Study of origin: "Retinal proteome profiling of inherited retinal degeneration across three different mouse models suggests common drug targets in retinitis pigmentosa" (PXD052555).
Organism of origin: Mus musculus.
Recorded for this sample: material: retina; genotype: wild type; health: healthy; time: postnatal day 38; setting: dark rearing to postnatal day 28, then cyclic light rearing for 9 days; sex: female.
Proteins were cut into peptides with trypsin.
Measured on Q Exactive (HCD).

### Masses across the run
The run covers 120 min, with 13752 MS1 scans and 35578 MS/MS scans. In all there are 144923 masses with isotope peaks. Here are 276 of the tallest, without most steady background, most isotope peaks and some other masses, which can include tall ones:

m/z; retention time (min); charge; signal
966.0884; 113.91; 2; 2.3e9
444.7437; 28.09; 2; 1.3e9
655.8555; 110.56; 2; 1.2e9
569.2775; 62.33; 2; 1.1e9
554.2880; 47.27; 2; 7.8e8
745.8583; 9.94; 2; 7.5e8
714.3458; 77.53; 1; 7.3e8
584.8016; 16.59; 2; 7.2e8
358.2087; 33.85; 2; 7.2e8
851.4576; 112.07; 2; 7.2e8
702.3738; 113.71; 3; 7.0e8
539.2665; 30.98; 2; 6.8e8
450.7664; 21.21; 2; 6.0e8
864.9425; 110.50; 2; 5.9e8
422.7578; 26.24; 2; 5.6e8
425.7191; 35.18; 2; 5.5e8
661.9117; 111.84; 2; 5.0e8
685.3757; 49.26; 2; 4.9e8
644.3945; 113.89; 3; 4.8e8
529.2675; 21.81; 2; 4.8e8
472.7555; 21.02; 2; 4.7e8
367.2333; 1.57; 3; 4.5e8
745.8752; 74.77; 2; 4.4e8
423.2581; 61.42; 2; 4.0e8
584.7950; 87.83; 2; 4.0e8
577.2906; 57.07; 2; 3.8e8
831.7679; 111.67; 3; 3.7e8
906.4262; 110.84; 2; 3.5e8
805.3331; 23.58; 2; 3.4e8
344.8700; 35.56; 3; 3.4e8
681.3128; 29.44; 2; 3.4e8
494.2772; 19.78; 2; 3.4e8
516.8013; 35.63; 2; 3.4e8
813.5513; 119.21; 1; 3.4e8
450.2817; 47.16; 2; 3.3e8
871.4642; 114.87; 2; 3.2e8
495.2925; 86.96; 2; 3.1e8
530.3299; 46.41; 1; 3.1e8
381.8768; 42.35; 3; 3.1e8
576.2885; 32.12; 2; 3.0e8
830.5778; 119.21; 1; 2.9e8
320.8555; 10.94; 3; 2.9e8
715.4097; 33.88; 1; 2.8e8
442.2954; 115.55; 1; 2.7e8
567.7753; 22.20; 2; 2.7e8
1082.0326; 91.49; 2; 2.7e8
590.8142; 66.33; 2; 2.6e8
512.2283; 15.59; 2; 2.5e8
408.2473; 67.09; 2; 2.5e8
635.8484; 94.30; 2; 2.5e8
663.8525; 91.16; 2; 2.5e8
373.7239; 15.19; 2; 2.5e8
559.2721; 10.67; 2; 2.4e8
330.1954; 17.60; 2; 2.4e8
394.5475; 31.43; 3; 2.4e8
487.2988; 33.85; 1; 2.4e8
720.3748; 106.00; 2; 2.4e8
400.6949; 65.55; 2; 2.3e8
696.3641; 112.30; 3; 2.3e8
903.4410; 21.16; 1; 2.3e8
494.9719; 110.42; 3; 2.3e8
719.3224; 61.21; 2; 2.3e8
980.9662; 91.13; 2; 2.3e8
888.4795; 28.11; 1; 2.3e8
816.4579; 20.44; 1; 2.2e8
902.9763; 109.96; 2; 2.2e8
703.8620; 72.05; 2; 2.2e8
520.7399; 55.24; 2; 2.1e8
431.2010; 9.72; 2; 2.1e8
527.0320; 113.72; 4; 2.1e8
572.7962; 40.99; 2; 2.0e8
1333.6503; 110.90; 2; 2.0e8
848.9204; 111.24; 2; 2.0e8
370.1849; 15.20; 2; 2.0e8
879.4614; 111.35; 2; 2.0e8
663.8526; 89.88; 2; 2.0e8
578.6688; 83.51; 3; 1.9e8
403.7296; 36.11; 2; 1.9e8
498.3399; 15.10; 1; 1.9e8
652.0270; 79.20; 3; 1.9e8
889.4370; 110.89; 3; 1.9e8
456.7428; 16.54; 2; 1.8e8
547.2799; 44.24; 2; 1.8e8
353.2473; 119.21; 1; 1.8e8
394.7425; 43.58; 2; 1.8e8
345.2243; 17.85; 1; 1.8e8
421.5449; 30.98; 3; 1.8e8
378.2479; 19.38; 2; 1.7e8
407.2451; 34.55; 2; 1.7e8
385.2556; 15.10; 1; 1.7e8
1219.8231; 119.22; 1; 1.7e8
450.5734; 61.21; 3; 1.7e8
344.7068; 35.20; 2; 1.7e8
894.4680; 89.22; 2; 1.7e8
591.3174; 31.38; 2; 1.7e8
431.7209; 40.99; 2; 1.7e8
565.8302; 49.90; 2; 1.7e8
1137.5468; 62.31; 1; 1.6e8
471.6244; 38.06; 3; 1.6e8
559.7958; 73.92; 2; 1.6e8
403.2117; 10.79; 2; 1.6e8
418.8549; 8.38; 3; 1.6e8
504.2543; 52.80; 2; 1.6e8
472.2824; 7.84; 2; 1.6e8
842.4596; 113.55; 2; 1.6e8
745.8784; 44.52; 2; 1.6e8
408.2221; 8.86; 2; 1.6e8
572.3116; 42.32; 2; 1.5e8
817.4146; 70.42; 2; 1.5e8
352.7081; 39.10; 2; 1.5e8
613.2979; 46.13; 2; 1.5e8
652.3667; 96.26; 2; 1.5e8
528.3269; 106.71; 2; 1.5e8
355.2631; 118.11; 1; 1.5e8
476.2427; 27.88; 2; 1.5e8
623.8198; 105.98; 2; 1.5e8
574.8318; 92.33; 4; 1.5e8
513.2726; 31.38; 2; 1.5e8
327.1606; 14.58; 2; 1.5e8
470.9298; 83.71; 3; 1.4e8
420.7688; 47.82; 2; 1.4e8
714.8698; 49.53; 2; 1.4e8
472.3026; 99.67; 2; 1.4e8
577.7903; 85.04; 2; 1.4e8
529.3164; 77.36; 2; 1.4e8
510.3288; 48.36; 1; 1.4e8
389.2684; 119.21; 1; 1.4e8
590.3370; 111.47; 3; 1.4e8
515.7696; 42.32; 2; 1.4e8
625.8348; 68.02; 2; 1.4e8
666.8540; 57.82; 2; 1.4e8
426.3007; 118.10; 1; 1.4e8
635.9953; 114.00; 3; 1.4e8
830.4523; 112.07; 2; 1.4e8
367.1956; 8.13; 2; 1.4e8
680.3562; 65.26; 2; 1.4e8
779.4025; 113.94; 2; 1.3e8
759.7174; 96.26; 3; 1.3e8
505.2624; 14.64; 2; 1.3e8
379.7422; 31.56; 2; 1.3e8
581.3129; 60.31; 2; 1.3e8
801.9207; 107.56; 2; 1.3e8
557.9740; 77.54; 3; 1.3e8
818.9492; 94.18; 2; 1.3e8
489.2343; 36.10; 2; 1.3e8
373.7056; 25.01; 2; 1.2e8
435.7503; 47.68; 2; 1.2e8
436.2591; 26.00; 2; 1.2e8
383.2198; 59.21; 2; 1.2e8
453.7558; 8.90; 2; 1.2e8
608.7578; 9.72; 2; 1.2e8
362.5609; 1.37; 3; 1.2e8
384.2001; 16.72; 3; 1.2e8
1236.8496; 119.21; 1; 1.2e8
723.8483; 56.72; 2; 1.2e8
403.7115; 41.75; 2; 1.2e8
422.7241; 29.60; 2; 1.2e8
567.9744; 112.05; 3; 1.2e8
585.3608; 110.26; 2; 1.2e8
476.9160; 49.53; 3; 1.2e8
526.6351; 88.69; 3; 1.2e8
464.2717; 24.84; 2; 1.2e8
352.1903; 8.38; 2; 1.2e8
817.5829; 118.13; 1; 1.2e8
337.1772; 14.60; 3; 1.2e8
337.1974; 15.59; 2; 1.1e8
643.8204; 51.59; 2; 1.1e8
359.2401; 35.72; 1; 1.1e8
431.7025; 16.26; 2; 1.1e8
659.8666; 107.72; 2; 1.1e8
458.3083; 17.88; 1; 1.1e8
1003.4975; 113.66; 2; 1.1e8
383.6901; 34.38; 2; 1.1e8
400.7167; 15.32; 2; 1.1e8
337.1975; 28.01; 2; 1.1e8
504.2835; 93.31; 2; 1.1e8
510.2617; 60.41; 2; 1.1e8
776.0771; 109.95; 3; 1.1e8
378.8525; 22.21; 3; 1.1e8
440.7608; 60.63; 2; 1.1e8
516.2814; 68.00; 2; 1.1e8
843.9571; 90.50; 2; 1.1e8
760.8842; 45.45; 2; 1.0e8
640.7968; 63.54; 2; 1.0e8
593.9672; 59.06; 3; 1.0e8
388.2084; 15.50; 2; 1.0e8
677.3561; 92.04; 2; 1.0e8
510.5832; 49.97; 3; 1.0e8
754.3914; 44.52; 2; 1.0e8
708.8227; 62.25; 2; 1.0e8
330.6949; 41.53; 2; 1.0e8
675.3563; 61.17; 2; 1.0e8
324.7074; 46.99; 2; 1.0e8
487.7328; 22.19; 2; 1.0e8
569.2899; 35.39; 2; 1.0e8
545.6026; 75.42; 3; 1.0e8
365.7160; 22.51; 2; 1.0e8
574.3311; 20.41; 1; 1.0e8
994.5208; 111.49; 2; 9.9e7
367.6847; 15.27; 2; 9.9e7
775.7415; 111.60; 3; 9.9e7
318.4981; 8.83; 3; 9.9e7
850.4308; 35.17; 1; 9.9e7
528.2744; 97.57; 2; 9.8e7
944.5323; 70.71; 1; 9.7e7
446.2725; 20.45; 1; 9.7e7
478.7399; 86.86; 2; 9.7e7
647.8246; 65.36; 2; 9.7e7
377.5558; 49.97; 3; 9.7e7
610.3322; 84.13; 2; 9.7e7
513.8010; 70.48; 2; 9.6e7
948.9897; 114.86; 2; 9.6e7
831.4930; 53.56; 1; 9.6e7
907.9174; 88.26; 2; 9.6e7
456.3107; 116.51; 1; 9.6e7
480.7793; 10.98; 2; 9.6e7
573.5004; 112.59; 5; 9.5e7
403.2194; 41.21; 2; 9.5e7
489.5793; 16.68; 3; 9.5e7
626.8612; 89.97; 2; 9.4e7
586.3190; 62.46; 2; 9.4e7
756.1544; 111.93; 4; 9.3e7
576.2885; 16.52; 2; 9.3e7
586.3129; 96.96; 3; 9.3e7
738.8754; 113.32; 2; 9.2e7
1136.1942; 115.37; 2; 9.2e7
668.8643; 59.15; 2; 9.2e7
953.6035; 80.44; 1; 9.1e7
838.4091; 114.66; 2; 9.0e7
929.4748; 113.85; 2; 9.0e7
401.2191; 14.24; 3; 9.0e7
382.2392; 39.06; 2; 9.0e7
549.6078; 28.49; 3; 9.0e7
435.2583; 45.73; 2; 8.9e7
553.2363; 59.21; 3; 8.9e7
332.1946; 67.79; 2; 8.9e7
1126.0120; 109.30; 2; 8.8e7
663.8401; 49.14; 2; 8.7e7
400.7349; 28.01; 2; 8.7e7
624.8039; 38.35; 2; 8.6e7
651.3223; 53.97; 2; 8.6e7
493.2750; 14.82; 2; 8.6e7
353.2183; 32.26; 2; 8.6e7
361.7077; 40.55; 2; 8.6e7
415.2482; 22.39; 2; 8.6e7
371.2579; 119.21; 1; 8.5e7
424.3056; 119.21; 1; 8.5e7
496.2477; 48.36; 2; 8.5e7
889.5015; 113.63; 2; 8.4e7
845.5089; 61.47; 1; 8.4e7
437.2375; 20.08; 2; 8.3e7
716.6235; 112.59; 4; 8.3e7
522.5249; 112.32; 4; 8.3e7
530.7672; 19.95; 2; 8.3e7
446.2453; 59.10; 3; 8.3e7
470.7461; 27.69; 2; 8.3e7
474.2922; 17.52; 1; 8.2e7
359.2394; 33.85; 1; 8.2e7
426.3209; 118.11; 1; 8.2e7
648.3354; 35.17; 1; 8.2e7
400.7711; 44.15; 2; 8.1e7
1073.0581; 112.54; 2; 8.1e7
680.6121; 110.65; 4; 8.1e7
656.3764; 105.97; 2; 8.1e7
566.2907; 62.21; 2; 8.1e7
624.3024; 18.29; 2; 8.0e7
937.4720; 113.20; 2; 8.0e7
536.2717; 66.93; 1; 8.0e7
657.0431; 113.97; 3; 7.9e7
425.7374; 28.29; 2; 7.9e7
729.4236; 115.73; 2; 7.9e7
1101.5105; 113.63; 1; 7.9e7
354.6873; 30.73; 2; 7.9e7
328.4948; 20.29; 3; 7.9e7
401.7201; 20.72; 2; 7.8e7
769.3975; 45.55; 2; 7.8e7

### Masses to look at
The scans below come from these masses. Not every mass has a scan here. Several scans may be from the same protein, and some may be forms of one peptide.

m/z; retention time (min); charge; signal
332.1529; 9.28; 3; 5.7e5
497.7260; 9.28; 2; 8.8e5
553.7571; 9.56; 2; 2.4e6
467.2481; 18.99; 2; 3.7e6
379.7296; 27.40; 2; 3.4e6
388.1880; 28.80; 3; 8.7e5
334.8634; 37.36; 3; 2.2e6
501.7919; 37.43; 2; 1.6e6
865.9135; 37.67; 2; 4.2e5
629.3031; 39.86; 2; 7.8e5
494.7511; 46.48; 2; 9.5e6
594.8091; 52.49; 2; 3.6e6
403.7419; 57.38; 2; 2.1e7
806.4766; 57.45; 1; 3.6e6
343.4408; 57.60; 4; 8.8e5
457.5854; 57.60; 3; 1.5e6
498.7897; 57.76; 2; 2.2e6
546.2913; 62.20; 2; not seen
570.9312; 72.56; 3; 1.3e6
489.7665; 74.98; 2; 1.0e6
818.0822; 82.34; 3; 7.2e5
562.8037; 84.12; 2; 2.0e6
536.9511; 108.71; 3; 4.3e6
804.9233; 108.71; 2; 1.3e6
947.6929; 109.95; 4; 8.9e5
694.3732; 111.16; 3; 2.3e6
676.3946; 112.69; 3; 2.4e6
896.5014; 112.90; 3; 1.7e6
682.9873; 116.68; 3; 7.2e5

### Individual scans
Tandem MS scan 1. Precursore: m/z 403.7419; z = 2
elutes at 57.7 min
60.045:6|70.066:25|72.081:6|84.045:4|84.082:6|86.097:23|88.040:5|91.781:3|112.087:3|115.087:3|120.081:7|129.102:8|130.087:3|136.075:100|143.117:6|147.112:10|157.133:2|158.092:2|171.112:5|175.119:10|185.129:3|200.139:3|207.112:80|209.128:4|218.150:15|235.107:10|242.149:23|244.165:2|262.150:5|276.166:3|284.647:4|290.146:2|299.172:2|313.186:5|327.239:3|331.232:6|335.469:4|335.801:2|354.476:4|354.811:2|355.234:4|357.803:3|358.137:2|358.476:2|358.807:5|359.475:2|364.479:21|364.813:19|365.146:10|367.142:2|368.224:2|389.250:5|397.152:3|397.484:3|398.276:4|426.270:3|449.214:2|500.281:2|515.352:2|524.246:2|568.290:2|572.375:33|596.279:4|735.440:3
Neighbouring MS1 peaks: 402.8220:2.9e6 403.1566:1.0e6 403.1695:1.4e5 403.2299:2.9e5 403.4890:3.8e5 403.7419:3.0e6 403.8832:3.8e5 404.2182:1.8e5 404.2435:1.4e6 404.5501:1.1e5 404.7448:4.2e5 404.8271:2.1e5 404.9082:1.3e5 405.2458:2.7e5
Labelled peaks: [(84.082, "K-NH3 immonium"), (86.097, "L/I immonium"), (129.102, "y1-H2O"), (130.087, "y1-NH3"), (136.075, "Y immonium"), (143.117, "internal GL-CO"), (147.112, "y1"), (157.133, "internal LA-CO"), (171.112, "internal GL"), (185.129, "internal LA"), (200.139, "y2-H2O"), (207.112, "a2"), (218.150, "y2"), (235.107, "b2"), (242.149, "internal GLA"), (331.232, "y3"), (355.234, "internal GLAL"), (368.224, "y7++"), (515.352, "y5"), (572.375, "y6"), (735.440, "y7")]
Top candidate: AYGLALAK (confident, 99%)
Source protein: Transketolase (Tkt, P40142) (or a close relative)

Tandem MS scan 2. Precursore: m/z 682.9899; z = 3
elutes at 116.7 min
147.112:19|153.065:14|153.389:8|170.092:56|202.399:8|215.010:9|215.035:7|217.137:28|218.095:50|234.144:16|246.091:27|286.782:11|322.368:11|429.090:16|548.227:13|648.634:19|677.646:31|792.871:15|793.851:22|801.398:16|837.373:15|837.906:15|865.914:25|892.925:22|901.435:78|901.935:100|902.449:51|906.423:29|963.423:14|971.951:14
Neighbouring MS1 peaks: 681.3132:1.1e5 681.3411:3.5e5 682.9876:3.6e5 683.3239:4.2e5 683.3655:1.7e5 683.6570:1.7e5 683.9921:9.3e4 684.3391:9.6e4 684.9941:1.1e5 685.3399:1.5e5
Labelled peaks: [(147.112, "y1"), (218.095, "a2"), (234.144, "y2"), (246.091, "b2"), (801.398, "y13++"), (865.914, "y14++"), (892.925, "y15-NH3++"), (901.435, "y15++"), (901.935, "y15++ isotope")]
Top candidate: NMAEQIIQEIYSQVQSK with a potassium ion in place of a proton (+37.956 Da); the site is not settled (tentative, 40%)
Source protein: Transketolase (Tkt, P40142), if the peptide is right

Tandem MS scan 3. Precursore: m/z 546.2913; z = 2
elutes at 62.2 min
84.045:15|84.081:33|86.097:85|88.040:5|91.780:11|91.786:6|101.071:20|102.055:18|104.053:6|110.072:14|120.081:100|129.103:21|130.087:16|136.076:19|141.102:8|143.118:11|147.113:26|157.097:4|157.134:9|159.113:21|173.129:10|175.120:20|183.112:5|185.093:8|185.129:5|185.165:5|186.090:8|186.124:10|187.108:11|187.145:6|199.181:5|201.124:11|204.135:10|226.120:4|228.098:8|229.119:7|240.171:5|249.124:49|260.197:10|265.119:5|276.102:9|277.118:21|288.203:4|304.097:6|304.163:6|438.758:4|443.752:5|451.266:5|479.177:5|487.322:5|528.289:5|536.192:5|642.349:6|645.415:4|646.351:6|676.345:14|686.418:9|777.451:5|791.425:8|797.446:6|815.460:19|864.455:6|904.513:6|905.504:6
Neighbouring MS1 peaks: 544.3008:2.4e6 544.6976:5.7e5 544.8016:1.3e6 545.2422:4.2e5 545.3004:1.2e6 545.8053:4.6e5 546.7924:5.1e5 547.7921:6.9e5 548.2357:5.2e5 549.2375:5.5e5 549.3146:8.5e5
Labelled peaks: [(84.045, "E-H2O immonium"), (84.081, "K-NH3 immonium"), (86.097, "L/I immonium"), (101.071, "Q immonium"), (102.055, "E immonium"), (120.081, "F immonium"), (129.103, "y1-H2O"), (130.087, "y1-NH3"), (147.113, "y1"), (249.124, "a2"), (260.197, "y2"), (277.118, "b2"), (487.322, "y4"), (686.418, "y6"), (797.446, "y7-H2O"), (815.460, "y7")]
Top candidate: FEEAQNILK (confident, 99%)
Source protein: E3 SUMO-protein ligase RanBP2 (Ranbp2, Q9ERU9)

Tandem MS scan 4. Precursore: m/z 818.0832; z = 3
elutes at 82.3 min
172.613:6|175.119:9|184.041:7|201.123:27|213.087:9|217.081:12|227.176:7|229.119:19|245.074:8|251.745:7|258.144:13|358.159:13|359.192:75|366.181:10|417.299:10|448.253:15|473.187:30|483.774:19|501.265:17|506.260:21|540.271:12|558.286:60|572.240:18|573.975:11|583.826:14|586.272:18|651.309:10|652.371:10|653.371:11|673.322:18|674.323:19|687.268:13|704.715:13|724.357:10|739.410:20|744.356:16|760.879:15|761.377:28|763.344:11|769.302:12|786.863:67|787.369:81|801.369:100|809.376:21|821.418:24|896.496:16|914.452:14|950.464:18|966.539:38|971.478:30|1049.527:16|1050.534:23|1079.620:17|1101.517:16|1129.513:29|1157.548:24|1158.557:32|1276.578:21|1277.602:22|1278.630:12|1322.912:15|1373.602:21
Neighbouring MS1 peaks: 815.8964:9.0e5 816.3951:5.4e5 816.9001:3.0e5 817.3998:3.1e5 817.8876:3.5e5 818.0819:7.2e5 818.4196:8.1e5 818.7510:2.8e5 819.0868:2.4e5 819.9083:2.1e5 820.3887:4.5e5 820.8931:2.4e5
Labelled peaks: [(258.144, "y2-NH3"), (448.253, "b9++"), (483.774, "b10++"), (501.265, "y4"), (540.271, "y5-H2O"), (558.286, "y5"), (583.826, "b12++"), (652.371, "b6"), (673.322, "y6"), (739.410, "b7"), (744.356, "y7"), (760.879, "b16-H2O++"), (761.377, "b16-NH3++"), (801.369, "y8"), (914.452, "y9"), (950.464, "y20++"), (966.539, "b10"), (971.478, "y10"), (1079.620, "b11"), (1157.548, "y12"), (1158.557, "y12 isotope"), (1373.602, "y14")]
Top candidate: GIREPVSVGALSEGEGLGADGPEQK (confident, 99%)
Source protein: SURP and G-patch domain-containing protein 2 (Sugp2, Q8CH09)

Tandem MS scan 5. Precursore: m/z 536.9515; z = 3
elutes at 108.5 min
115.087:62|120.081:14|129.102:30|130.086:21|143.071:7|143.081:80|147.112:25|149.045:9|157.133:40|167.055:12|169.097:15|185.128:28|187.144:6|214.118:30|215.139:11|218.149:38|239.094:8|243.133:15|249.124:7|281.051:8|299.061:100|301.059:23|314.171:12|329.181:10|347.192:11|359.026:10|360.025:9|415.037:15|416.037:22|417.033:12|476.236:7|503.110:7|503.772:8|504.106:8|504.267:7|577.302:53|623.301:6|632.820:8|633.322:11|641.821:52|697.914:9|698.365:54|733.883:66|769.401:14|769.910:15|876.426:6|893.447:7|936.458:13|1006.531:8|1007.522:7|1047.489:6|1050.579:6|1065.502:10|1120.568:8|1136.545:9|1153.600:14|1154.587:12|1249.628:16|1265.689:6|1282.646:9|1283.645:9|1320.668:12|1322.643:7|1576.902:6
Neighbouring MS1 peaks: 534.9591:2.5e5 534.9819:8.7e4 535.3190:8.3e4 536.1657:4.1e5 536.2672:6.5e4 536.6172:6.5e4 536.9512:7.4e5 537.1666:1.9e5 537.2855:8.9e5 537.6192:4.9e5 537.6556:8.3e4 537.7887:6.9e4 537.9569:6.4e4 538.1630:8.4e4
Labelled peaks: [(115.087, "a2"), (120.081, "F immonium"), (129.102, "y1-H2O"), (130.086, "y1-NH3"), (143.081, "b2"), (147.112, "y1"), (157.133, "internal AL-CO"), (185.128, "internal AL"), (214.118, "b3"), (215.139, "internal LE-CO"), (218.149, "y2"), (243.133, "internal LE"), (314.171, "internal ALE"), (329.181, "y3-H2O"), (347.192, "y3"), (476.236, "y4"), (503.772, "y8++"), (577.302, "y9++"), (623.301, "y5"), (632.820, "y10-H2O++"), (633.322, "y10-H2O++ isotope"), (641.821, "y10++"), (698.365, "y11++"), (733.883, "y12++"), (769.401, "y13++"), (876.426, "y7-NH3"), (893.447, "y7"), (1006.531, "y8"), (1153.600, "y9"), (1282.646, "y10"), (1283.645, "y10 isotope")]
Top candidate: AAALEFLNRFEEAK (confident, 99%)
Source protein: Stress-induced-phosphoprotein 1 (Stip1, Q60864)

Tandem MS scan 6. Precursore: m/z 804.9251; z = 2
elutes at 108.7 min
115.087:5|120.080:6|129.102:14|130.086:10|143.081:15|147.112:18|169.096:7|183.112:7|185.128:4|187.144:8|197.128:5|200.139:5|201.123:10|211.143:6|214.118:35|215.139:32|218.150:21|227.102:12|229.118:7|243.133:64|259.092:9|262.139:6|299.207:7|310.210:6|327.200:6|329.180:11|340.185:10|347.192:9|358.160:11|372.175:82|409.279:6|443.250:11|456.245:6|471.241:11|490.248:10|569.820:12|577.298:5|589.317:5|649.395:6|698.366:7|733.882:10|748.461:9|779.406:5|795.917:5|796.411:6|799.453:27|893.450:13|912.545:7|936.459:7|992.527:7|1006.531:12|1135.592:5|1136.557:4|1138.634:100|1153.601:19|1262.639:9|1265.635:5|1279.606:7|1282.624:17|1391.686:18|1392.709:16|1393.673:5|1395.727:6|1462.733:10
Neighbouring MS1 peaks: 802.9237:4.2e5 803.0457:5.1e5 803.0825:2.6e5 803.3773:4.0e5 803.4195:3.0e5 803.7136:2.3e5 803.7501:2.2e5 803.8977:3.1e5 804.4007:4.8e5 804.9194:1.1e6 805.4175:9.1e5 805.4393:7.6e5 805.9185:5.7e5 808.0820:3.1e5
Same neutral mass as scan 5, at another charge and at about the same time. The peaks in common include scan 5's y3, y7, y8, y9, y9++, y10, y11++ and y12++.
Labelled peaks: [(115.087, "a2"), (120.080, "F immonium"), (129.102, "y1-H2O"), (130.086, "y1-NH3"), (143.081, "b2"), (147.112, "y1"), (200.139, "y2-H2O"), (201.123, "y2-NH3"), (214.118, "b3"), (218.150, "y2"), (299.207, "a4"), (327.200, "b4"), (329.180, "y3-H2O"), (347.192, "y3"), (456.245, "b5"), (577.298, "y9++"), (698.366, "y11++"), (733.882, "y12++"), (779.406, "y6"), (795.917, "precursor-H2O++"), (796.411, "precursor-NH3++"), (893.450, "y7"), (1006.531, "y8"), (1135.592, "y9-H2O"), (1136.557, "y9-NH3"), (1153.601, "y9"), (1262.639, "b11"), (1282.624, "y10"), (1391.686, "b12"), (1395.727, "y11"), (1462.733, "b13")]
Top candidate: AAALEFLNRFEEAK (confident, 99%)
Source protein: Stress-induced-phosphoprotein 1 (Stip1, Q60864)
Apparently also in the isolation window: IEEVPELPLVVEDK (2+), giving b2 243.133, y2 262.139, b3 372.175, b4 471.241, y4 490.248, y5 589.317, y7 799.453, y10 1138.634

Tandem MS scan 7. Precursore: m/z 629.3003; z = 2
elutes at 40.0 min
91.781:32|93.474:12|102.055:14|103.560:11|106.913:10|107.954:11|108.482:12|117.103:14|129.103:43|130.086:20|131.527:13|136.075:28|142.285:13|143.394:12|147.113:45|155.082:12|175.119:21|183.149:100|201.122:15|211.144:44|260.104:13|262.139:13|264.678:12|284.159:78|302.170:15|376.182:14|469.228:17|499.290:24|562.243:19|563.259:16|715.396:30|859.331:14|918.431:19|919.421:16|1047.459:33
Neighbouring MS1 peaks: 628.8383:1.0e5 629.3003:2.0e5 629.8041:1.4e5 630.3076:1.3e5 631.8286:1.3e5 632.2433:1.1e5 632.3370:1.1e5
Labelled peaks: [(102.055, "E immonium"), (129.103, "y1-H2O"), (130.086, "y1-NH3"), (147.113, "y1"), (183.149, "a2"), (211.144, "b2"), (262.139, "y2"), (376.182, "y3"), (469.228, "b4"), (562.243, "y5"), (1047.459, "y9")]
Top candidate: PLEENLADNDK (confident, 99%)
Source protein: E3 SUMO-protein ligase RanBP2 (Ranbp2, Q9ERU9)

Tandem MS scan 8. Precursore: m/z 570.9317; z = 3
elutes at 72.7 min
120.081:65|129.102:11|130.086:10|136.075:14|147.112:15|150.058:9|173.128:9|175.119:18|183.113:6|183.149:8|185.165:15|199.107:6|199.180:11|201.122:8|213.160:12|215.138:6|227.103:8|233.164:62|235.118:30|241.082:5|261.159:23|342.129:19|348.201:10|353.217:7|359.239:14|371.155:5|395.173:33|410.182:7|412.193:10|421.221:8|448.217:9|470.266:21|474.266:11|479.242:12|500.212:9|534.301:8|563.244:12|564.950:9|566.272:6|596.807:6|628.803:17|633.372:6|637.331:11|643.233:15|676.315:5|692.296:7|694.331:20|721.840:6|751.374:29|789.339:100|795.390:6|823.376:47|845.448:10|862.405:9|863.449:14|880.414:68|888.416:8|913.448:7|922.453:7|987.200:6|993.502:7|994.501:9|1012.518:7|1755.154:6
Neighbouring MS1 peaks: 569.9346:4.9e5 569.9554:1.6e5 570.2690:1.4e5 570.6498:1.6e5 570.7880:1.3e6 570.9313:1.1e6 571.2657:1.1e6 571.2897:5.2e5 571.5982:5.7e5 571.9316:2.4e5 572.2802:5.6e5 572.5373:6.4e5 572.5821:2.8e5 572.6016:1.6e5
Labelled peaks: [(129.102, "y1-H2O"), (130.086, "y1-NH3"), (147.112, "y1"), (235.118, "b2"), (342.129, "internal PED"), (348.201, "b3"), (395.173, "y6++"), (412.193, "b7++"), (448.217, "y3"), (479.242, "b4"), (563.244, "y4"), (566.272, "b5"), (643.233, "internal PEDWD"), (676.315, "b6-H2O"), (694.331, "b6"), (789.339, "y6"), (823.376, "b7"), (888.416, "y7"), (922.453, "b8")]
Top candidate: PHLMSQEVPEDWDK (confident, 99%)
Source protein: Protein disulfide-isomerase (P4hb, P09103)

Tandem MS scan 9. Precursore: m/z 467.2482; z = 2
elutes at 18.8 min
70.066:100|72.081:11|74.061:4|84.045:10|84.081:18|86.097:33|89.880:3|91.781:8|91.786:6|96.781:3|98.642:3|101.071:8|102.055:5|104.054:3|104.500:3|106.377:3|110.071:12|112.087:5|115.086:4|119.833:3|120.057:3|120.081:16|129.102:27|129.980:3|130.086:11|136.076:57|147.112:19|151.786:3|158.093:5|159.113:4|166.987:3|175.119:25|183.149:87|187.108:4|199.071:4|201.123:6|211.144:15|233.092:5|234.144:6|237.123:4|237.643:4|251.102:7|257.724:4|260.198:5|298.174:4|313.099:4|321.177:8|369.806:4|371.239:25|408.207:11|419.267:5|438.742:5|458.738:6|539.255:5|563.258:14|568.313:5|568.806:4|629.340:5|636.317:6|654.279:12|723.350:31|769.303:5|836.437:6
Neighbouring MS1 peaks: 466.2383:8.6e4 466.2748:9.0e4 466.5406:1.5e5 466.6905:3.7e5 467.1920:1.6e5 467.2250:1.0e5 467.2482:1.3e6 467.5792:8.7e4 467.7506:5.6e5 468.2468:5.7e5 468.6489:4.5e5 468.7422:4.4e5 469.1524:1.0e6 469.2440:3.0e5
Labelled peaks: [(70.066, "P immonium"), (72.081, "V immonium"), (84.045, "E-H2O immonium"), (84.081, "K-NH3 immonium"), (86.097, "L/I immonium"), (102.055, "E immonium"), (129.102, "y1-H2O"), (130.086, "y1-NH3"), (147.112, "y1"), (159.113, "internal SV-CO"), (183.149, "a2"), (187.108, "internal SV"), (201.123, "internal IS"), (211.144, "b2"), (234.144, "y2"), (298.174, "b3"), (321.177, "y3"), (408.207, "y4"), (458.738, "precursor-NH3++"), (636.317, "y6"), (723.350, "y7"), (836.437, "y8")]
Top candidate: PISVESSSK (confident, 99%)
Source protein: Calcyclin-binding protein (Cacybp, Q9CXW3)

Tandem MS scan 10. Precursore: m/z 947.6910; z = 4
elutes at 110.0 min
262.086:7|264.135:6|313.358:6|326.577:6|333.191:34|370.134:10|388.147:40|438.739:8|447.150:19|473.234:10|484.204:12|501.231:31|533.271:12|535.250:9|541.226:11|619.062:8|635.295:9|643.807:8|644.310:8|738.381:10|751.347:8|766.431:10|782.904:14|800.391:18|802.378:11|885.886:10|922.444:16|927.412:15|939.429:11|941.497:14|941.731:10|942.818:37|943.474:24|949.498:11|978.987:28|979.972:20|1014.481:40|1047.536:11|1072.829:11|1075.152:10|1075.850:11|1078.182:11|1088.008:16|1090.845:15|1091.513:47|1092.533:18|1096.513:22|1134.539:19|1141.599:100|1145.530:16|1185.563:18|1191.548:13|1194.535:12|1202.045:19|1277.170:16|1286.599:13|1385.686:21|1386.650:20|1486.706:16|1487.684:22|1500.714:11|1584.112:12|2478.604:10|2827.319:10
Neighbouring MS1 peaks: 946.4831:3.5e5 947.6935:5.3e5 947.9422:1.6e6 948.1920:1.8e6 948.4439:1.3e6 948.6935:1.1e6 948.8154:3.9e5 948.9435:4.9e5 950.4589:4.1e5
Labelled peaks: [(333.191, "y2"), (370.134, "b4-H2O"), (388.147, "b4"), (473.234, "a5"), (484.204, "b5-NH3"), (501.231, "b5"), (533.271, "y4"), (541.226, "b6-NH3"), (635.295, "b12-NH3++"), (643.807, "b12++"), (644.310, "b12++ isotope"), (800.391, "y15++"), (978.987, "y18++"), (1014.481, "y19++"), (1088.008, "y20++"), (1096.513, "y30+++"), (1185.563, "b11"), (1202.045, "y22++"), (1286.599, "b12"), (1385.686, "b13"), (1486.706, "y14")]
Top candidate: DTGNIGQERVDTVNNM[Oxidation]ADELINSGHSDAATIAEWK (fairly confident, 90%)
Source protein: Spectrin beta chain, non-erythrocytic 1 (Sptbn1, Q62261)

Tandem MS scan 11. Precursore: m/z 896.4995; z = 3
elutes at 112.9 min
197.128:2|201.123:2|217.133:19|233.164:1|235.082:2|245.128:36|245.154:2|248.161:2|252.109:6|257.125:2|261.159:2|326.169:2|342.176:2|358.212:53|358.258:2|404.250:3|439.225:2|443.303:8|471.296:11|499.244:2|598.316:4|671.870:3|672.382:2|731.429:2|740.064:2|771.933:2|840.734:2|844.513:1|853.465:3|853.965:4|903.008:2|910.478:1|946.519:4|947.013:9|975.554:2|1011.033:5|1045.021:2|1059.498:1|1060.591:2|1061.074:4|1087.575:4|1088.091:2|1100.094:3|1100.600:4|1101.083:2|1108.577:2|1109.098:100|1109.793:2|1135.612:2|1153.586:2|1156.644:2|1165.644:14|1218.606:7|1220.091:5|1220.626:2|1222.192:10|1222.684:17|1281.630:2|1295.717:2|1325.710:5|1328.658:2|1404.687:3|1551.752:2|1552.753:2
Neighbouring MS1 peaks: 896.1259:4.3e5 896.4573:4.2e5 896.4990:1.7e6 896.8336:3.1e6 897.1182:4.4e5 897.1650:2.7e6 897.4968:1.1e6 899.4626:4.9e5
Labelled peaks: [(197.128, "internal PV"), (201.123, "internal SI"), (217.133, "a2"), (233.164, "internal FL-CO"), (245.128, "b2"), (261.159, "internal FL"), (326.169, "internal PVE"), (358.212, "b3"), (443.303, "a4"), (471.296, "b4"), (671.870, "y13++"), (771.933, "y15++"), (853.465, "y16++"), (853.965, "y16++ isotope"), (903.008, "y17++"), (946.519, "y18++"), (947.013, "y18++ isotope"), (975.554, "y9"), (1011.033, "y19++"), (1060.591, "y20++"), (1100.094, "y21-H2O++"), (1100.600, "y21-NH3++"), (1109.098, "y21++"), (1156.644, "y22-H2O++"), (1165.644, "y22++"), (1222.192, "y23++"), (1222.684, "y23++ isotope"), (1295.717, "y24++"), (1325.710, "y13-NH3")]
Top candidate: PFLLPVESVYSIPGRGTVVTGTLER (confident, 99%)
Source protein: Elongation factor Tu, mitochondrial (Tufm, Q8BFR5)

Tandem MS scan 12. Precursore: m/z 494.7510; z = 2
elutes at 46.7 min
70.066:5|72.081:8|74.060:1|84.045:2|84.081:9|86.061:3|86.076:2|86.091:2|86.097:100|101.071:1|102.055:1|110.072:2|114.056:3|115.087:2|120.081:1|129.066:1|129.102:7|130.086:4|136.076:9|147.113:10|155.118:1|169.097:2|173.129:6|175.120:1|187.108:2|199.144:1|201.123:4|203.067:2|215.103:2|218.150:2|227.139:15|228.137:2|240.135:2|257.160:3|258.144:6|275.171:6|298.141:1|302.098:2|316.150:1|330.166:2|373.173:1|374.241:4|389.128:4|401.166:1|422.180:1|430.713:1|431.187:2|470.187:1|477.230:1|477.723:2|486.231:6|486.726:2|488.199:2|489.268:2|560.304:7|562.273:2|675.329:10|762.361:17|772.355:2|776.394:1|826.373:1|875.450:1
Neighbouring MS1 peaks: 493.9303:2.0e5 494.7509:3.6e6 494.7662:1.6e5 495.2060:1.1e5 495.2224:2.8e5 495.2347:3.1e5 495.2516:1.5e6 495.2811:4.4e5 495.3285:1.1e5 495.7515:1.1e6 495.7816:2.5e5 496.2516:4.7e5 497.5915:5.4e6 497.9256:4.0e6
Labelled peaks: [(72.081, "V immonium"), (84.045, "Q-NH3 immonium"), (84.081, "K-NH3 immonium"), (86.061, "a1"), (86.097, "L/I immonium"), (101.071, "Q immonium"), (114.056, "b1"), (129.102, "y1-H2O"), (130.086, "y1-NH3"), (147.113, "y1"), (173.129, "internal LS-CO"), (187.108, "internal DV-CO"), (199.144, "a2"), (201.123, "internal LS"), (203.067, "internal SD"), (215.103, "internal DV"), (227.139, "b2"), (257.160, "y2-H2O"), (258.144, "y2-NH3"), (275.171, "y2"), (298.141, "internal LSD-H2O"), (302.098, "internal DAD"), (316.150, "internal LSD"), (373.173, "y7-NH3++"), (374.241, "y3"), (389.128, "internal SDAD"), (401.166, "internal DADV"), (486.231, "precursor-NH3++"), (489.268, "y4"), (560.304, "y5"), (675.329, "y6"), (762.361, "y7"), (875.450, "y8")]
Top candidate: [Acetyl]-ALSDADVQK (confident, 99%)
Source protein: V-type proton ATPase subunit E 1 (Atp6v1e1, P50518)

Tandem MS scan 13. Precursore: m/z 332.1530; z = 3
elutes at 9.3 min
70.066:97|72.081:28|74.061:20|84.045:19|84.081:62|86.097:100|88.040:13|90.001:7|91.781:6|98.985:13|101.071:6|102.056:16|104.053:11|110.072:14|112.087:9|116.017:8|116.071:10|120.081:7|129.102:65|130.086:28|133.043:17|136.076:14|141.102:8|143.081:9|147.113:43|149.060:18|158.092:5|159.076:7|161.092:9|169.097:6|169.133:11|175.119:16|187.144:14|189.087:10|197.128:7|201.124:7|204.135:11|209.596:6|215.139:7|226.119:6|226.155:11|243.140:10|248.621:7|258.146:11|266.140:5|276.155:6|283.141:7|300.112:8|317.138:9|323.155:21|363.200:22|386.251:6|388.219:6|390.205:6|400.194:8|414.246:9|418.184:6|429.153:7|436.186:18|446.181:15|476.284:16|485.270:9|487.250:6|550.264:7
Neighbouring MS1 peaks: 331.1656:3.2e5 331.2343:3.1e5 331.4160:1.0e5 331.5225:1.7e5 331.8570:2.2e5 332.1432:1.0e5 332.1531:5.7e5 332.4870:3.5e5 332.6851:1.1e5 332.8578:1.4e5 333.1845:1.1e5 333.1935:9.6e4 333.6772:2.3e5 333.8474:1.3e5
Labelled peaks: [(74.061, "y1++"), (84.045, "E-H2O immonium"), (84.081, "K-NH3 immonium"), (86.097, "L/I immonium"), (102.056, "E immonium"), (112.087, "R-NH3 immonium"), (129.102, "y1-H2O"), (130.086, "y1-NH3"), (133.043, "a1"), (147.113, "y1"), (159.076, "b2++"), (258.146, "y2-H2O"), (276.155, "y2"), (300.112, "b2-NH3"), (317.138, "b2"), (418.184, "a3"), (429.153, "b3-NH3"), (436.186, "y3"), (446.181, "b3")]
Top candidate: C[Carbamidomethyl]RELC[Carbamidomethyl]EK (confident, 99%)
Source protein: Stress-induced-phosphoprotein 1 (Stip1, Q60864)

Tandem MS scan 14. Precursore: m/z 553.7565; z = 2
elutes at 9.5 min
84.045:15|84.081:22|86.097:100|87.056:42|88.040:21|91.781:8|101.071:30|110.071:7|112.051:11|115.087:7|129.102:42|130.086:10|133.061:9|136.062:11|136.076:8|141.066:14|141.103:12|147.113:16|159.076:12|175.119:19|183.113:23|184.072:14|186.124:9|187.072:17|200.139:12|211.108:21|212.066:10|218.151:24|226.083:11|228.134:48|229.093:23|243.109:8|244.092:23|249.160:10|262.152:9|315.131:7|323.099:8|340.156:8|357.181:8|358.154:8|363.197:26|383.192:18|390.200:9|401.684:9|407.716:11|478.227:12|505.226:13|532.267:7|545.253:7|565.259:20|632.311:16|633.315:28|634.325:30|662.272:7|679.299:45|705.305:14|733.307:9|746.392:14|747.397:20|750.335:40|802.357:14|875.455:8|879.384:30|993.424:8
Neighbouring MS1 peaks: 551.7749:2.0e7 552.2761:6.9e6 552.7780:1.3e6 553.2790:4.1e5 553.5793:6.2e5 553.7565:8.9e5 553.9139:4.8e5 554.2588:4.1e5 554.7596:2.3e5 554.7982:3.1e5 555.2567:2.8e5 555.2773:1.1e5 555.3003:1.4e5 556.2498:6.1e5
Labelled peaks: [(84.045, "E-H2O immonium"), (86.097, "L/I immonium"), (87.056, "N immonium"), (88.040, "D immonium"), (175.119, "y1"), (200.139, "a2"), (211.108, "b2-NH3"), (228.134, "b2"), (262.152, "y2"), (315.131, "internal NEA"), (340.156, "y6++"), (357.181, "b3"), (363.197, "y3"), (478.227, "y4"), (545.253, "precursor-NH3++"), (565.259, "y5"), (662.272, "y6-NH3"), (679.299, "y6"), (733.307, "y7-NH3"), (750.335, "y7"), (879.384, "y8"), (993.424, "y9")]
Top candidate: LNEANSDTSR (confident, 99%)
Source protein: Ran-binding protein 3 (Ranbp3, Q9CT10)

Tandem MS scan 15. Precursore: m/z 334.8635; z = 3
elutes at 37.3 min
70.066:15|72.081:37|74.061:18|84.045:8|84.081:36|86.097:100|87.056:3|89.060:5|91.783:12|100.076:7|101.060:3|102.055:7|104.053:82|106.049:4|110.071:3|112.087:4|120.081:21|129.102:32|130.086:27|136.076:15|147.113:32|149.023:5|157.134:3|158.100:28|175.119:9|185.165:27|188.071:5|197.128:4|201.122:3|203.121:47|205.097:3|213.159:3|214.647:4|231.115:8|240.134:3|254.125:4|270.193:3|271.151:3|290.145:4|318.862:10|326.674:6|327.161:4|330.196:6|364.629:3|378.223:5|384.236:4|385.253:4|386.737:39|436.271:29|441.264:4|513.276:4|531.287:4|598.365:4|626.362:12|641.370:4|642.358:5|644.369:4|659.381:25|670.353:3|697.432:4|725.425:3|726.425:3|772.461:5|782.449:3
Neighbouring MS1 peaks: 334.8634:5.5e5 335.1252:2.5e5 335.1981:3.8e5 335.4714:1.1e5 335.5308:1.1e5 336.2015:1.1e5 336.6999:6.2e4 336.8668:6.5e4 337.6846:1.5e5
Labelled peaks: [(72.081, "V immonium"), (74.061, "y1++"), (84.045, "E-H2O immonium"), (84.081, "K-NH3 immonium"), (86.097, "L/I immonium"), (87.056, "N immonium"), (102.055, "E immonium"), (104.053, "M immonium"), (112.087, "R-NH3 immonium"), (129.102, "y1-H2O"), (130.086, "y1-NH3"), (147.113, "y1"), (185.165, "internal VI-CO"), (203.121, "a2"), (213.159, "internal VI"), (231.115, "b2"), (270.193, "internal RL"), (271.151, "internal NR"), (330.196, "y5++"), (378.223, "y6-NH3++"), (384.236, "internal INR"), (386.737, "y6++"), (436.271, "y7++"), (513.276, "internal NRLE"), (641.370, "y5-H2O"), (642.358, "y5-NH3"), (659.381, "y5"), (772.461, "y6")]
Top candidate: MVINRLEK (confident, 98%)
Source protein: T-complex protein 1 subunit theta (Cct8, P42932)

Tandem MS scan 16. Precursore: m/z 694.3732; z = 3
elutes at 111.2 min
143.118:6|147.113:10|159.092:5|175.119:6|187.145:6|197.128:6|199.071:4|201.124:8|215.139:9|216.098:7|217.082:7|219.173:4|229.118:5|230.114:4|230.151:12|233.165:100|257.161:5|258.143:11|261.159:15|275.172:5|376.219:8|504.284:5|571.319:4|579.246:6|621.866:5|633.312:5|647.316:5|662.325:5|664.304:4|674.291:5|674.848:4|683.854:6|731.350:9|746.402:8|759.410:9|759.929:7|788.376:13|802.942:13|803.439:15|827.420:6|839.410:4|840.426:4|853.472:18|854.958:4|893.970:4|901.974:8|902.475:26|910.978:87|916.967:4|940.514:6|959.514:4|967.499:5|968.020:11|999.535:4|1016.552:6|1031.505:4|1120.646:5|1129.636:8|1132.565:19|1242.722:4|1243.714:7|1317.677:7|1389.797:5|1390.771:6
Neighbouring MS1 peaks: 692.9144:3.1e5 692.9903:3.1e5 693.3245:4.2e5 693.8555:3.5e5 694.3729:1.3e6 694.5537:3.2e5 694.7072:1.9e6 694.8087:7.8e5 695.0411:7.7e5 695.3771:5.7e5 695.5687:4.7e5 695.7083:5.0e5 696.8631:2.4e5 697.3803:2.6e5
Labelled peaks: [(147.113, "y1"), (199.071, "internal DT-H2O"), (201.124, "internal ID-CO"), (216.098, "internal SQ"), (217.082, "internal DT"), (229.118, "internal ID"), (230.114, "internal QT"), (233.165, "a2"), (257.161, "y2-H2O"), (258.143, "y2-NH3"), (261.159, "b2"), (275.172, "y2"), (376.219, "y3"), (504.284, "y4"), (621.866, "y10++"), (633.312, "y5"), (746.402, "y6"), (802.942, "y13++"), (803.439, "y13++ isotope"), (839.410, "b7"), (853.472, "y14++"), (901.974, "y15-H2O++"), (902.475, "y15-NH3++"), (910.978, "y15++"), (968.020, "b16++"), (999.535, "y8-NH3"), (1016.552, "y8"), (1129.636, "y9"), (1242.722, "y10"), (1317.677, "b11-H2O"), (1389.797, "y11")]
Top candidate: FIDTSQFILNRLEQTQK (confident, 99%)
Source protein: Mitochondrial import inner membrane translocase subunit Tim8 A (Timm8a1, Q9WVA2) (or a close relative)

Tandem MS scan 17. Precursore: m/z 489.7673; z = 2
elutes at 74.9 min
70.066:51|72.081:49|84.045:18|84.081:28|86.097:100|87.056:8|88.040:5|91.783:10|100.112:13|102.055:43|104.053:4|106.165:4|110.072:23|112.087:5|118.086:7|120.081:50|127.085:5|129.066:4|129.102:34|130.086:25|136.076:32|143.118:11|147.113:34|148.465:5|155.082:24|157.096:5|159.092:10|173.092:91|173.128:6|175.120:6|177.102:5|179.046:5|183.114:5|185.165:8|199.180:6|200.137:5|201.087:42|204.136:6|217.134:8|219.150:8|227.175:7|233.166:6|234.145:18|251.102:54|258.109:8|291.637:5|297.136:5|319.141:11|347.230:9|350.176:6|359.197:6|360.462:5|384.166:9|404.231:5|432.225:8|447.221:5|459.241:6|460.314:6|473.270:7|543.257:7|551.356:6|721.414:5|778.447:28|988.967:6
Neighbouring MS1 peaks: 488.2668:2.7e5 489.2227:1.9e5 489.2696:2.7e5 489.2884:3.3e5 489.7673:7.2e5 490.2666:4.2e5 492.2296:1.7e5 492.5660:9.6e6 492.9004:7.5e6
Labelled peaks: [(84.045, "E-H2O immonium"), (84.081, "K-NH3 immonium"), (86.097, "L/I immonium"), (87.056, "N immonium"), (102.055, "E immonium"), (120.081, "F immonium"), (129.102, "y1-H2O"), (130.086, "y1-NH3"), (147.113, "y1"), (173.092, "a2"), (201.087, "b2"), (234.145, "y2"), (258.109, "b3"), (319.141, "internal GFN"), (347.230, "y3"), (432.225, "internal GFNL"), (460.314, "y4"), (778.447, "y7")]
Top candidate: AEGFNLLSK (confident, 99%)
Source protein: Putative nucleotidyltransferase MAB21L1 (Mab21l1, O70299) (or a close relative)

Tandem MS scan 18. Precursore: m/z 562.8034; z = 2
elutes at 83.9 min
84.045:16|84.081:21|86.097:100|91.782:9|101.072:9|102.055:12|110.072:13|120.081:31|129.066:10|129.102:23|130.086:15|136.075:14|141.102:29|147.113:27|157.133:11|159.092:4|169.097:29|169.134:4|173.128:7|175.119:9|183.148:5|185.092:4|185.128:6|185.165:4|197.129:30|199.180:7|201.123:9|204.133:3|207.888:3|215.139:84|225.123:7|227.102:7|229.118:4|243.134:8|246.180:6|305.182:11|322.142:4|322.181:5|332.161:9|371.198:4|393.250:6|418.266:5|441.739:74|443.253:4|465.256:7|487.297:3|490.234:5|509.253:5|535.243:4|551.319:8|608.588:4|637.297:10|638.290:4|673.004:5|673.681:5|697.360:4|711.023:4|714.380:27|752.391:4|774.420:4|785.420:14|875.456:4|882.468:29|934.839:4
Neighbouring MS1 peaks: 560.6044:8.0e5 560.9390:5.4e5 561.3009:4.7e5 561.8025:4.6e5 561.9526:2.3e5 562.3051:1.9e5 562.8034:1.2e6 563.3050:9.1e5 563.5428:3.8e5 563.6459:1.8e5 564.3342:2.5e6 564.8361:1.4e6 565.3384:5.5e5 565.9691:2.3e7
Labelled peaks: [(84.045, "E-H2O immonium"), (84.081, "K-NH3 immonium"), (86.097, "L/I immonium"), (102.055, "a1"), (120.081, "F immonium"), (129.102, "y1-H2O"), (130.086, "y1-NH3"), (136.075, "Y immonium"), (141.102, "internal PA-CO"), (147.113, "y1"), (169.097, "internal PA"), (215.139, "a2"), (225.123, "b2-H2O"), (243.134, "b2"), (246.180, "y2"), (322.142, "internal AYS"), (322.181, "b3-H2O"), (332.161, "internal PAY"), (393.250, "y3"), (441.739, "y8++"), (551.319, "y5"), (637.297, "internal PAYSAF"), (697.360, "y6-NH3"), (714.380, "y6"), (785.420, "y7"), (882.468, "y8")]
Top candidate: EIPAYSAFVK (confident, 99%)
Source protein: DnaJ homolog subfamily C member 9 (Dnajc9, Q91WN1)

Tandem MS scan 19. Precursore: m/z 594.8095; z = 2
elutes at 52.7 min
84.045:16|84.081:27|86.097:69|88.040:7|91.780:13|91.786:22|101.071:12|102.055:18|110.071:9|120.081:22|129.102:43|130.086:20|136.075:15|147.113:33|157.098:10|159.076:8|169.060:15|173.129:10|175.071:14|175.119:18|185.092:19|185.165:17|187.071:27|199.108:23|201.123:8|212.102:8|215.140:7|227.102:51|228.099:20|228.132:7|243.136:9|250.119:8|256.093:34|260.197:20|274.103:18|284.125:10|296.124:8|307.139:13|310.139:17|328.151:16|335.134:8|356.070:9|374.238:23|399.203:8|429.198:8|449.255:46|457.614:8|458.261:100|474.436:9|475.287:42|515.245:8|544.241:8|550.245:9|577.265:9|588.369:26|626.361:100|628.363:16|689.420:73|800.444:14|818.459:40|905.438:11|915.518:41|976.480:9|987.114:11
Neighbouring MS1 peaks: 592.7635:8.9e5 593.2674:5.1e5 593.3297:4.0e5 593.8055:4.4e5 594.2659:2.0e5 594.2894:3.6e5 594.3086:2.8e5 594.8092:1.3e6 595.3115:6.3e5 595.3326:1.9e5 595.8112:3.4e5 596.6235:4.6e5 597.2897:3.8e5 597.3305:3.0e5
Labelled peaks: [(84.045, "E-H2O immonium"), (84.081, "K-NH3 immonium"), (86.097, "L/I immonium"), (102.055, "a1"), (129.102, "y1-H2O"), (130.086, "y1-NH3"), (147.113, "y1"), (157.098, "internal SP-CO"), (159.076, "a2"), (169.060, "b2-H2O"), (185.092, "internal SP"), (187.071, "b2"), (199.108, "internal PE-CO"), (215.140, "internal TL"), (227.102, "internal PE"), (228.132, "internal NL"), (256.093, "b3-H2O"), (260.197, "y2"), (274.103, "b3"), (310.139, "internal PET-H2O"), (328.151, "internal PET"), (374.238, "y3"), (449.255, "y8-H2O++"), (458.261, "y8++"), (475.287, "y4"), (588.369, "y5"), (689.420, "y6"), (800.444, "y7-H2O"), (818.459, "y7"), (915.518, "y8")]
Top candidate: EGSPETLTNLK (confident, 99%)
Source protein: Very-long-chain (3R)-3-hydroxyacyl-CoA dehydratase 3 (Hacd3, Q8K2C9)

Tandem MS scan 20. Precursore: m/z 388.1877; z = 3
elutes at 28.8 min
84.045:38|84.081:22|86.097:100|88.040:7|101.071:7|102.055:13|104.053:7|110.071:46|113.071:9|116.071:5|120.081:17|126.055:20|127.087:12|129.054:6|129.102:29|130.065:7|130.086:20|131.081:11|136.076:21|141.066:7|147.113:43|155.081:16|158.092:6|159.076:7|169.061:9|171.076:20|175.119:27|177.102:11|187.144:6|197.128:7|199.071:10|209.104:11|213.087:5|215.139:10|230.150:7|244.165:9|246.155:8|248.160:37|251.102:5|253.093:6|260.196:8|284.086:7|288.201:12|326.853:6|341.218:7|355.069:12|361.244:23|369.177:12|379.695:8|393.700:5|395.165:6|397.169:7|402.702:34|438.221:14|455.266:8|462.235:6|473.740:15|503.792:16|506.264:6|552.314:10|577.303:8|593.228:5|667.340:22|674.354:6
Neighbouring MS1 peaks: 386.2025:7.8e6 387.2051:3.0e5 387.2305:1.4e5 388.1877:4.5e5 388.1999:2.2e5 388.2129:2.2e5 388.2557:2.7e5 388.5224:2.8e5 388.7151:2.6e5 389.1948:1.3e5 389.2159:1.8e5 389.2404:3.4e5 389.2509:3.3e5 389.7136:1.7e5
Labelled peaks: [(84.045, "E-H2O immonium"), (86.097, "L/I immonium"), (88.040, "D immonium"), (102.055, "a1"), (110.071, "H immonium"), (136.076, "Y immonium"), (158.092, "y1-NH3"), (175.119, "y1"), (199.071, "b2-H2O"), (288.201, "y2"), (393.700, "y6-H2O++"), (395.165, "internal AAHD"), (402.702, "y6++"), (438.221, "y7++"), (473.740, "y8++"), (552.314, "y4"), (593.228, "b6-H2O"), (667.340, "y5")]
Top candidate: ESAAHDYTLR (confident, 99%)
Source protein: Tyrosine-protein phosphatase non-receptor type 11 (Ptpn11, P35235)

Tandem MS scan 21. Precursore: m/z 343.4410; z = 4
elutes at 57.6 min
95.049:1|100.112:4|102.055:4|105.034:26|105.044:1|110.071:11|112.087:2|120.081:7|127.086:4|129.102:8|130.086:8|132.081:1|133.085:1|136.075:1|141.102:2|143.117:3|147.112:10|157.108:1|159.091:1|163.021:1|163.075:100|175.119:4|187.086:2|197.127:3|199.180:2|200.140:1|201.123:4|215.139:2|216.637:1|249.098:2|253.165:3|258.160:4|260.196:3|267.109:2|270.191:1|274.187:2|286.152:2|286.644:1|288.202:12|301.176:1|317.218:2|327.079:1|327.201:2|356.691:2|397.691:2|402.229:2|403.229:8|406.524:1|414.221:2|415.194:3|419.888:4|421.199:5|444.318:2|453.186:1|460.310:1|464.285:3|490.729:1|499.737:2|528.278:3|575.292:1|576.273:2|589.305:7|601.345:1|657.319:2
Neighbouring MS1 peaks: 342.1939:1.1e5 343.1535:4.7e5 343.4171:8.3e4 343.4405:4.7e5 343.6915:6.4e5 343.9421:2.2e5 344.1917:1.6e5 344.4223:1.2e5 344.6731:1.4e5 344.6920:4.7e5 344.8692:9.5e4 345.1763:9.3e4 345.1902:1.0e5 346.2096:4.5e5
Labelled peaks: [(102.055, "E immonium"), (110.071, "H immonium"), (112.087, "R-NH3 immonium"), (120.081, "F immonium"), (127.086, "b2-NH3++"), (129.102, "y1-H2O"), (130.086, "y1-NH3"), (147.112, "y1"), (201.123, "y5+++"), (253.165, "b2-NH3"), (260.196, "y2"), (270.191, "b2"), (301.176, "y5++"), (317.218, "y3"), (356.691, "y6-H2O++"), (415.194, "internal REE"), (419.888, "y10+++"), (464.285, "y4"), (528.278, "b4"), (601.345, "y5")]
Top candidate: IREEIEHFGIK (confident, 99%)
Source protein: Septin-4 (Septin4, P28661)

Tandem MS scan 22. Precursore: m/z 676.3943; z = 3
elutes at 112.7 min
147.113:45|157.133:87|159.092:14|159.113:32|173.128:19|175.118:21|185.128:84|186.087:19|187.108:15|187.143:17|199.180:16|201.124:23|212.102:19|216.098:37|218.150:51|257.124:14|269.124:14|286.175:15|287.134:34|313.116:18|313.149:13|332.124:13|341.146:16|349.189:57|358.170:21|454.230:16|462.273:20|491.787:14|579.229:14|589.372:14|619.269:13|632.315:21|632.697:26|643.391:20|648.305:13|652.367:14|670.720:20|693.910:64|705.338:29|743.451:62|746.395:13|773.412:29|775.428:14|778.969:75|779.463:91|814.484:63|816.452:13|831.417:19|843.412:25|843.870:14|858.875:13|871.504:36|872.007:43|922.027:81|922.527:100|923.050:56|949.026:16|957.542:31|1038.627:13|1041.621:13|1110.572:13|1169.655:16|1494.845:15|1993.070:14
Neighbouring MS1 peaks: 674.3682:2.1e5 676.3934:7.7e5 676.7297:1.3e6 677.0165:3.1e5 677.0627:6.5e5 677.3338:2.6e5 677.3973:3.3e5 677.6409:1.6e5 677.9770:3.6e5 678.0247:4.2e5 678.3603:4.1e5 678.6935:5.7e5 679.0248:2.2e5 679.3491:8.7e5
Labelled peaks: [(147.113, "y1"), (157.133, "a2"), (185.128, "b2"), (186.087, "internal NA"), (201.124, "y2-NH3"), (216.098, "internal TN"), (218.150, "y2"), (257.124, "internal NAA"), (269.124, "internal ATN-H2O"), (286.175, "b3"), (287.134, "internal ATN"), (349.189, "y3"), (358.170, "internal ATNA"), (454.230, "b5-NH3"), (462.273, "y4"), (643.391, "y11++"), (670.720, "precursor-NH3+++"), (693.910, "y12++"), (743.451, "y13++"), (778.969, "y14++"), (814.484, "y15++"), (871.504, "y16++"), (872.007, "y16++ isotope"), (922.027, "y17++"), (922.527, "y17++ isotope"), (949.026, "y18-NH3++"), (957.542, "y18++"), (1169.655, "y10-NH3")]
Top candidate: LATNAAVTVLRVDQIIMAK (confident, 99%)
Source protein: T-complex protein 1 subunit theta (Cct8, P42932)

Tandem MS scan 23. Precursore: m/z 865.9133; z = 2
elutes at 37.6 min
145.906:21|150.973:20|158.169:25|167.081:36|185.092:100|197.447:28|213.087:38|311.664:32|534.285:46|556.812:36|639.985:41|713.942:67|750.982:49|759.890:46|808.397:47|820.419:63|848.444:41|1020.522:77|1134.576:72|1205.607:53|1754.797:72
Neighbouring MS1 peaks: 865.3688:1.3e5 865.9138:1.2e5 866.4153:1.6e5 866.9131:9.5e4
Labelled peaks: [(185.092, "a2"), (213.087, "b2"), (534.285, "y5"), (808.397, "y16++"), (820.419, "y8"), (1020.522, "y10"), (1134.576, "y11"), (1205.607, "y12")]
Top candidate: DPPSEANSIQSANATTK (fairly confident, 90%)
Source protein: RING1 and YY1-binding protein (Rybp, Q8CCI5)

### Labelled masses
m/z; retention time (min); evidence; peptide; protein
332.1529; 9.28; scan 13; C[Carbamidomethyl]RELC[Carbamidomethyl]EK; Stip1
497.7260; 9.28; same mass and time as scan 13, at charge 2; C[Carbamidomethyl]RELC[Carbamidomethyl]EK; Stip1
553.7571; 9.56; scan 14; LNEANSDTSR; Ranbp3
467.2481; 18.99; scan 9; PISVESSSK; Cacybp
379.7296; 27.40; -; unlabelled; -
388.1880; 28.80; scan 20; ESAAHDYTLR; Ptpn11
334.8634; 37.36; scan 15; MVINRLEK; Cct8
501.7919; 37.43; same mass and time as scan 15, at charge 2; MVINRLEK; Cct8
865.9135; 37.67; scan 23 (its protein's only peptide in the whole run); DPPSEANSIQSANATTK; Rybp (rests on one peptide)
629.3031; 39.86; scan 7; PLEENLADNDK; Ranbp2
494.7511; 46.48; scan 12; [Acetyl]-ALSDADVQK; Atp6v1e1
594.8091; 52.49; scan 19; EGSPETLTNLK; Hacd3
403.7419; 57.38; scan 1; AYGLALAK; Tkt (or a close relative)
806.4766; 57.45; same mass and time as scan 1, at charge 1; AYGLALAK; Tkt (or a close relative)
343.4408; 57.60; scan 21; IREEIEHFGIK; Septin4
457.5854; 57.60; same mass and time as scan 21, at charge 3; IREEIEHFGIK; Septin4
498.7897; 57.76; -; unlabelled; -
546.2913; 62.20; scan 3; FEEAQNILK; Ranbp2
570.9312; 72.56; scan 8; PHLMSQEVPEDWDK; P4hb
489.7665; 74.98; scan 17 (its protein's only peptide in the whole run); AEGFNLLSK; Mab21l1 (or a close relative) (rests on one peptide)
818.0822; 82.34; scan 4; GIREPVSVGALSEGEGLGADGPEQK; Sugp2
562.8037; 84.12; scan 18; EIPAYSAFVK; Dnajc9
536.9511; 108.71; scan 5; AAALEFLNRFEEAK; Stip1
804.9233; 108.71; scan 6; AAALEFLNRFEEAK; Stip1
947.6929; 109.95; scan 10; DTGNIGQERVDTVNNM[Oxidation]ADELINSGHSDAATIAEWK; Sptbn1
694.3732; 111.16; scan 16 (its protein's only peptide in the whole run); FIDTSQFILNRLEQTQK; Timm8a1 (or a close relative) (rests on one peptide)
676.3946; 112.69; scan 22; LATNAAVTVLRVDQIIMAK; Cct8
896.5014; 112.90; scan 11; PFLLPVESVYSIPGRGTVVTGTLER; Tufm
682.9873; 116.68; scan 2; NMAEQIIQEIYSQVQSK + a potassium ion in place of a proton (+37.956 Da) (site open) (only a guess); Tkt, if the peptide is right

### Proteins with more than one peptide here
- Scans 3 and 7: 2 peptides of E3 SUMO-protein ligase RanBP2 (Ranbp2, Q9ERU9). These scans cover residues 1292-1300 and 2533-2543 of its 3053 residues.
- Scans 5, 6 and 13: 2 peptides of Stress-induced-phosphoprotein 1 (Stip1, Q60864). These scans cover residues 79-92 and 278-284 of its 543 residues.
- Scans 15 and 22: 2 peptides of T-complex protein 1 subunit theta (Cct8, P42932). These scans cover residues 55-62 and 510-528 of its 548 residues.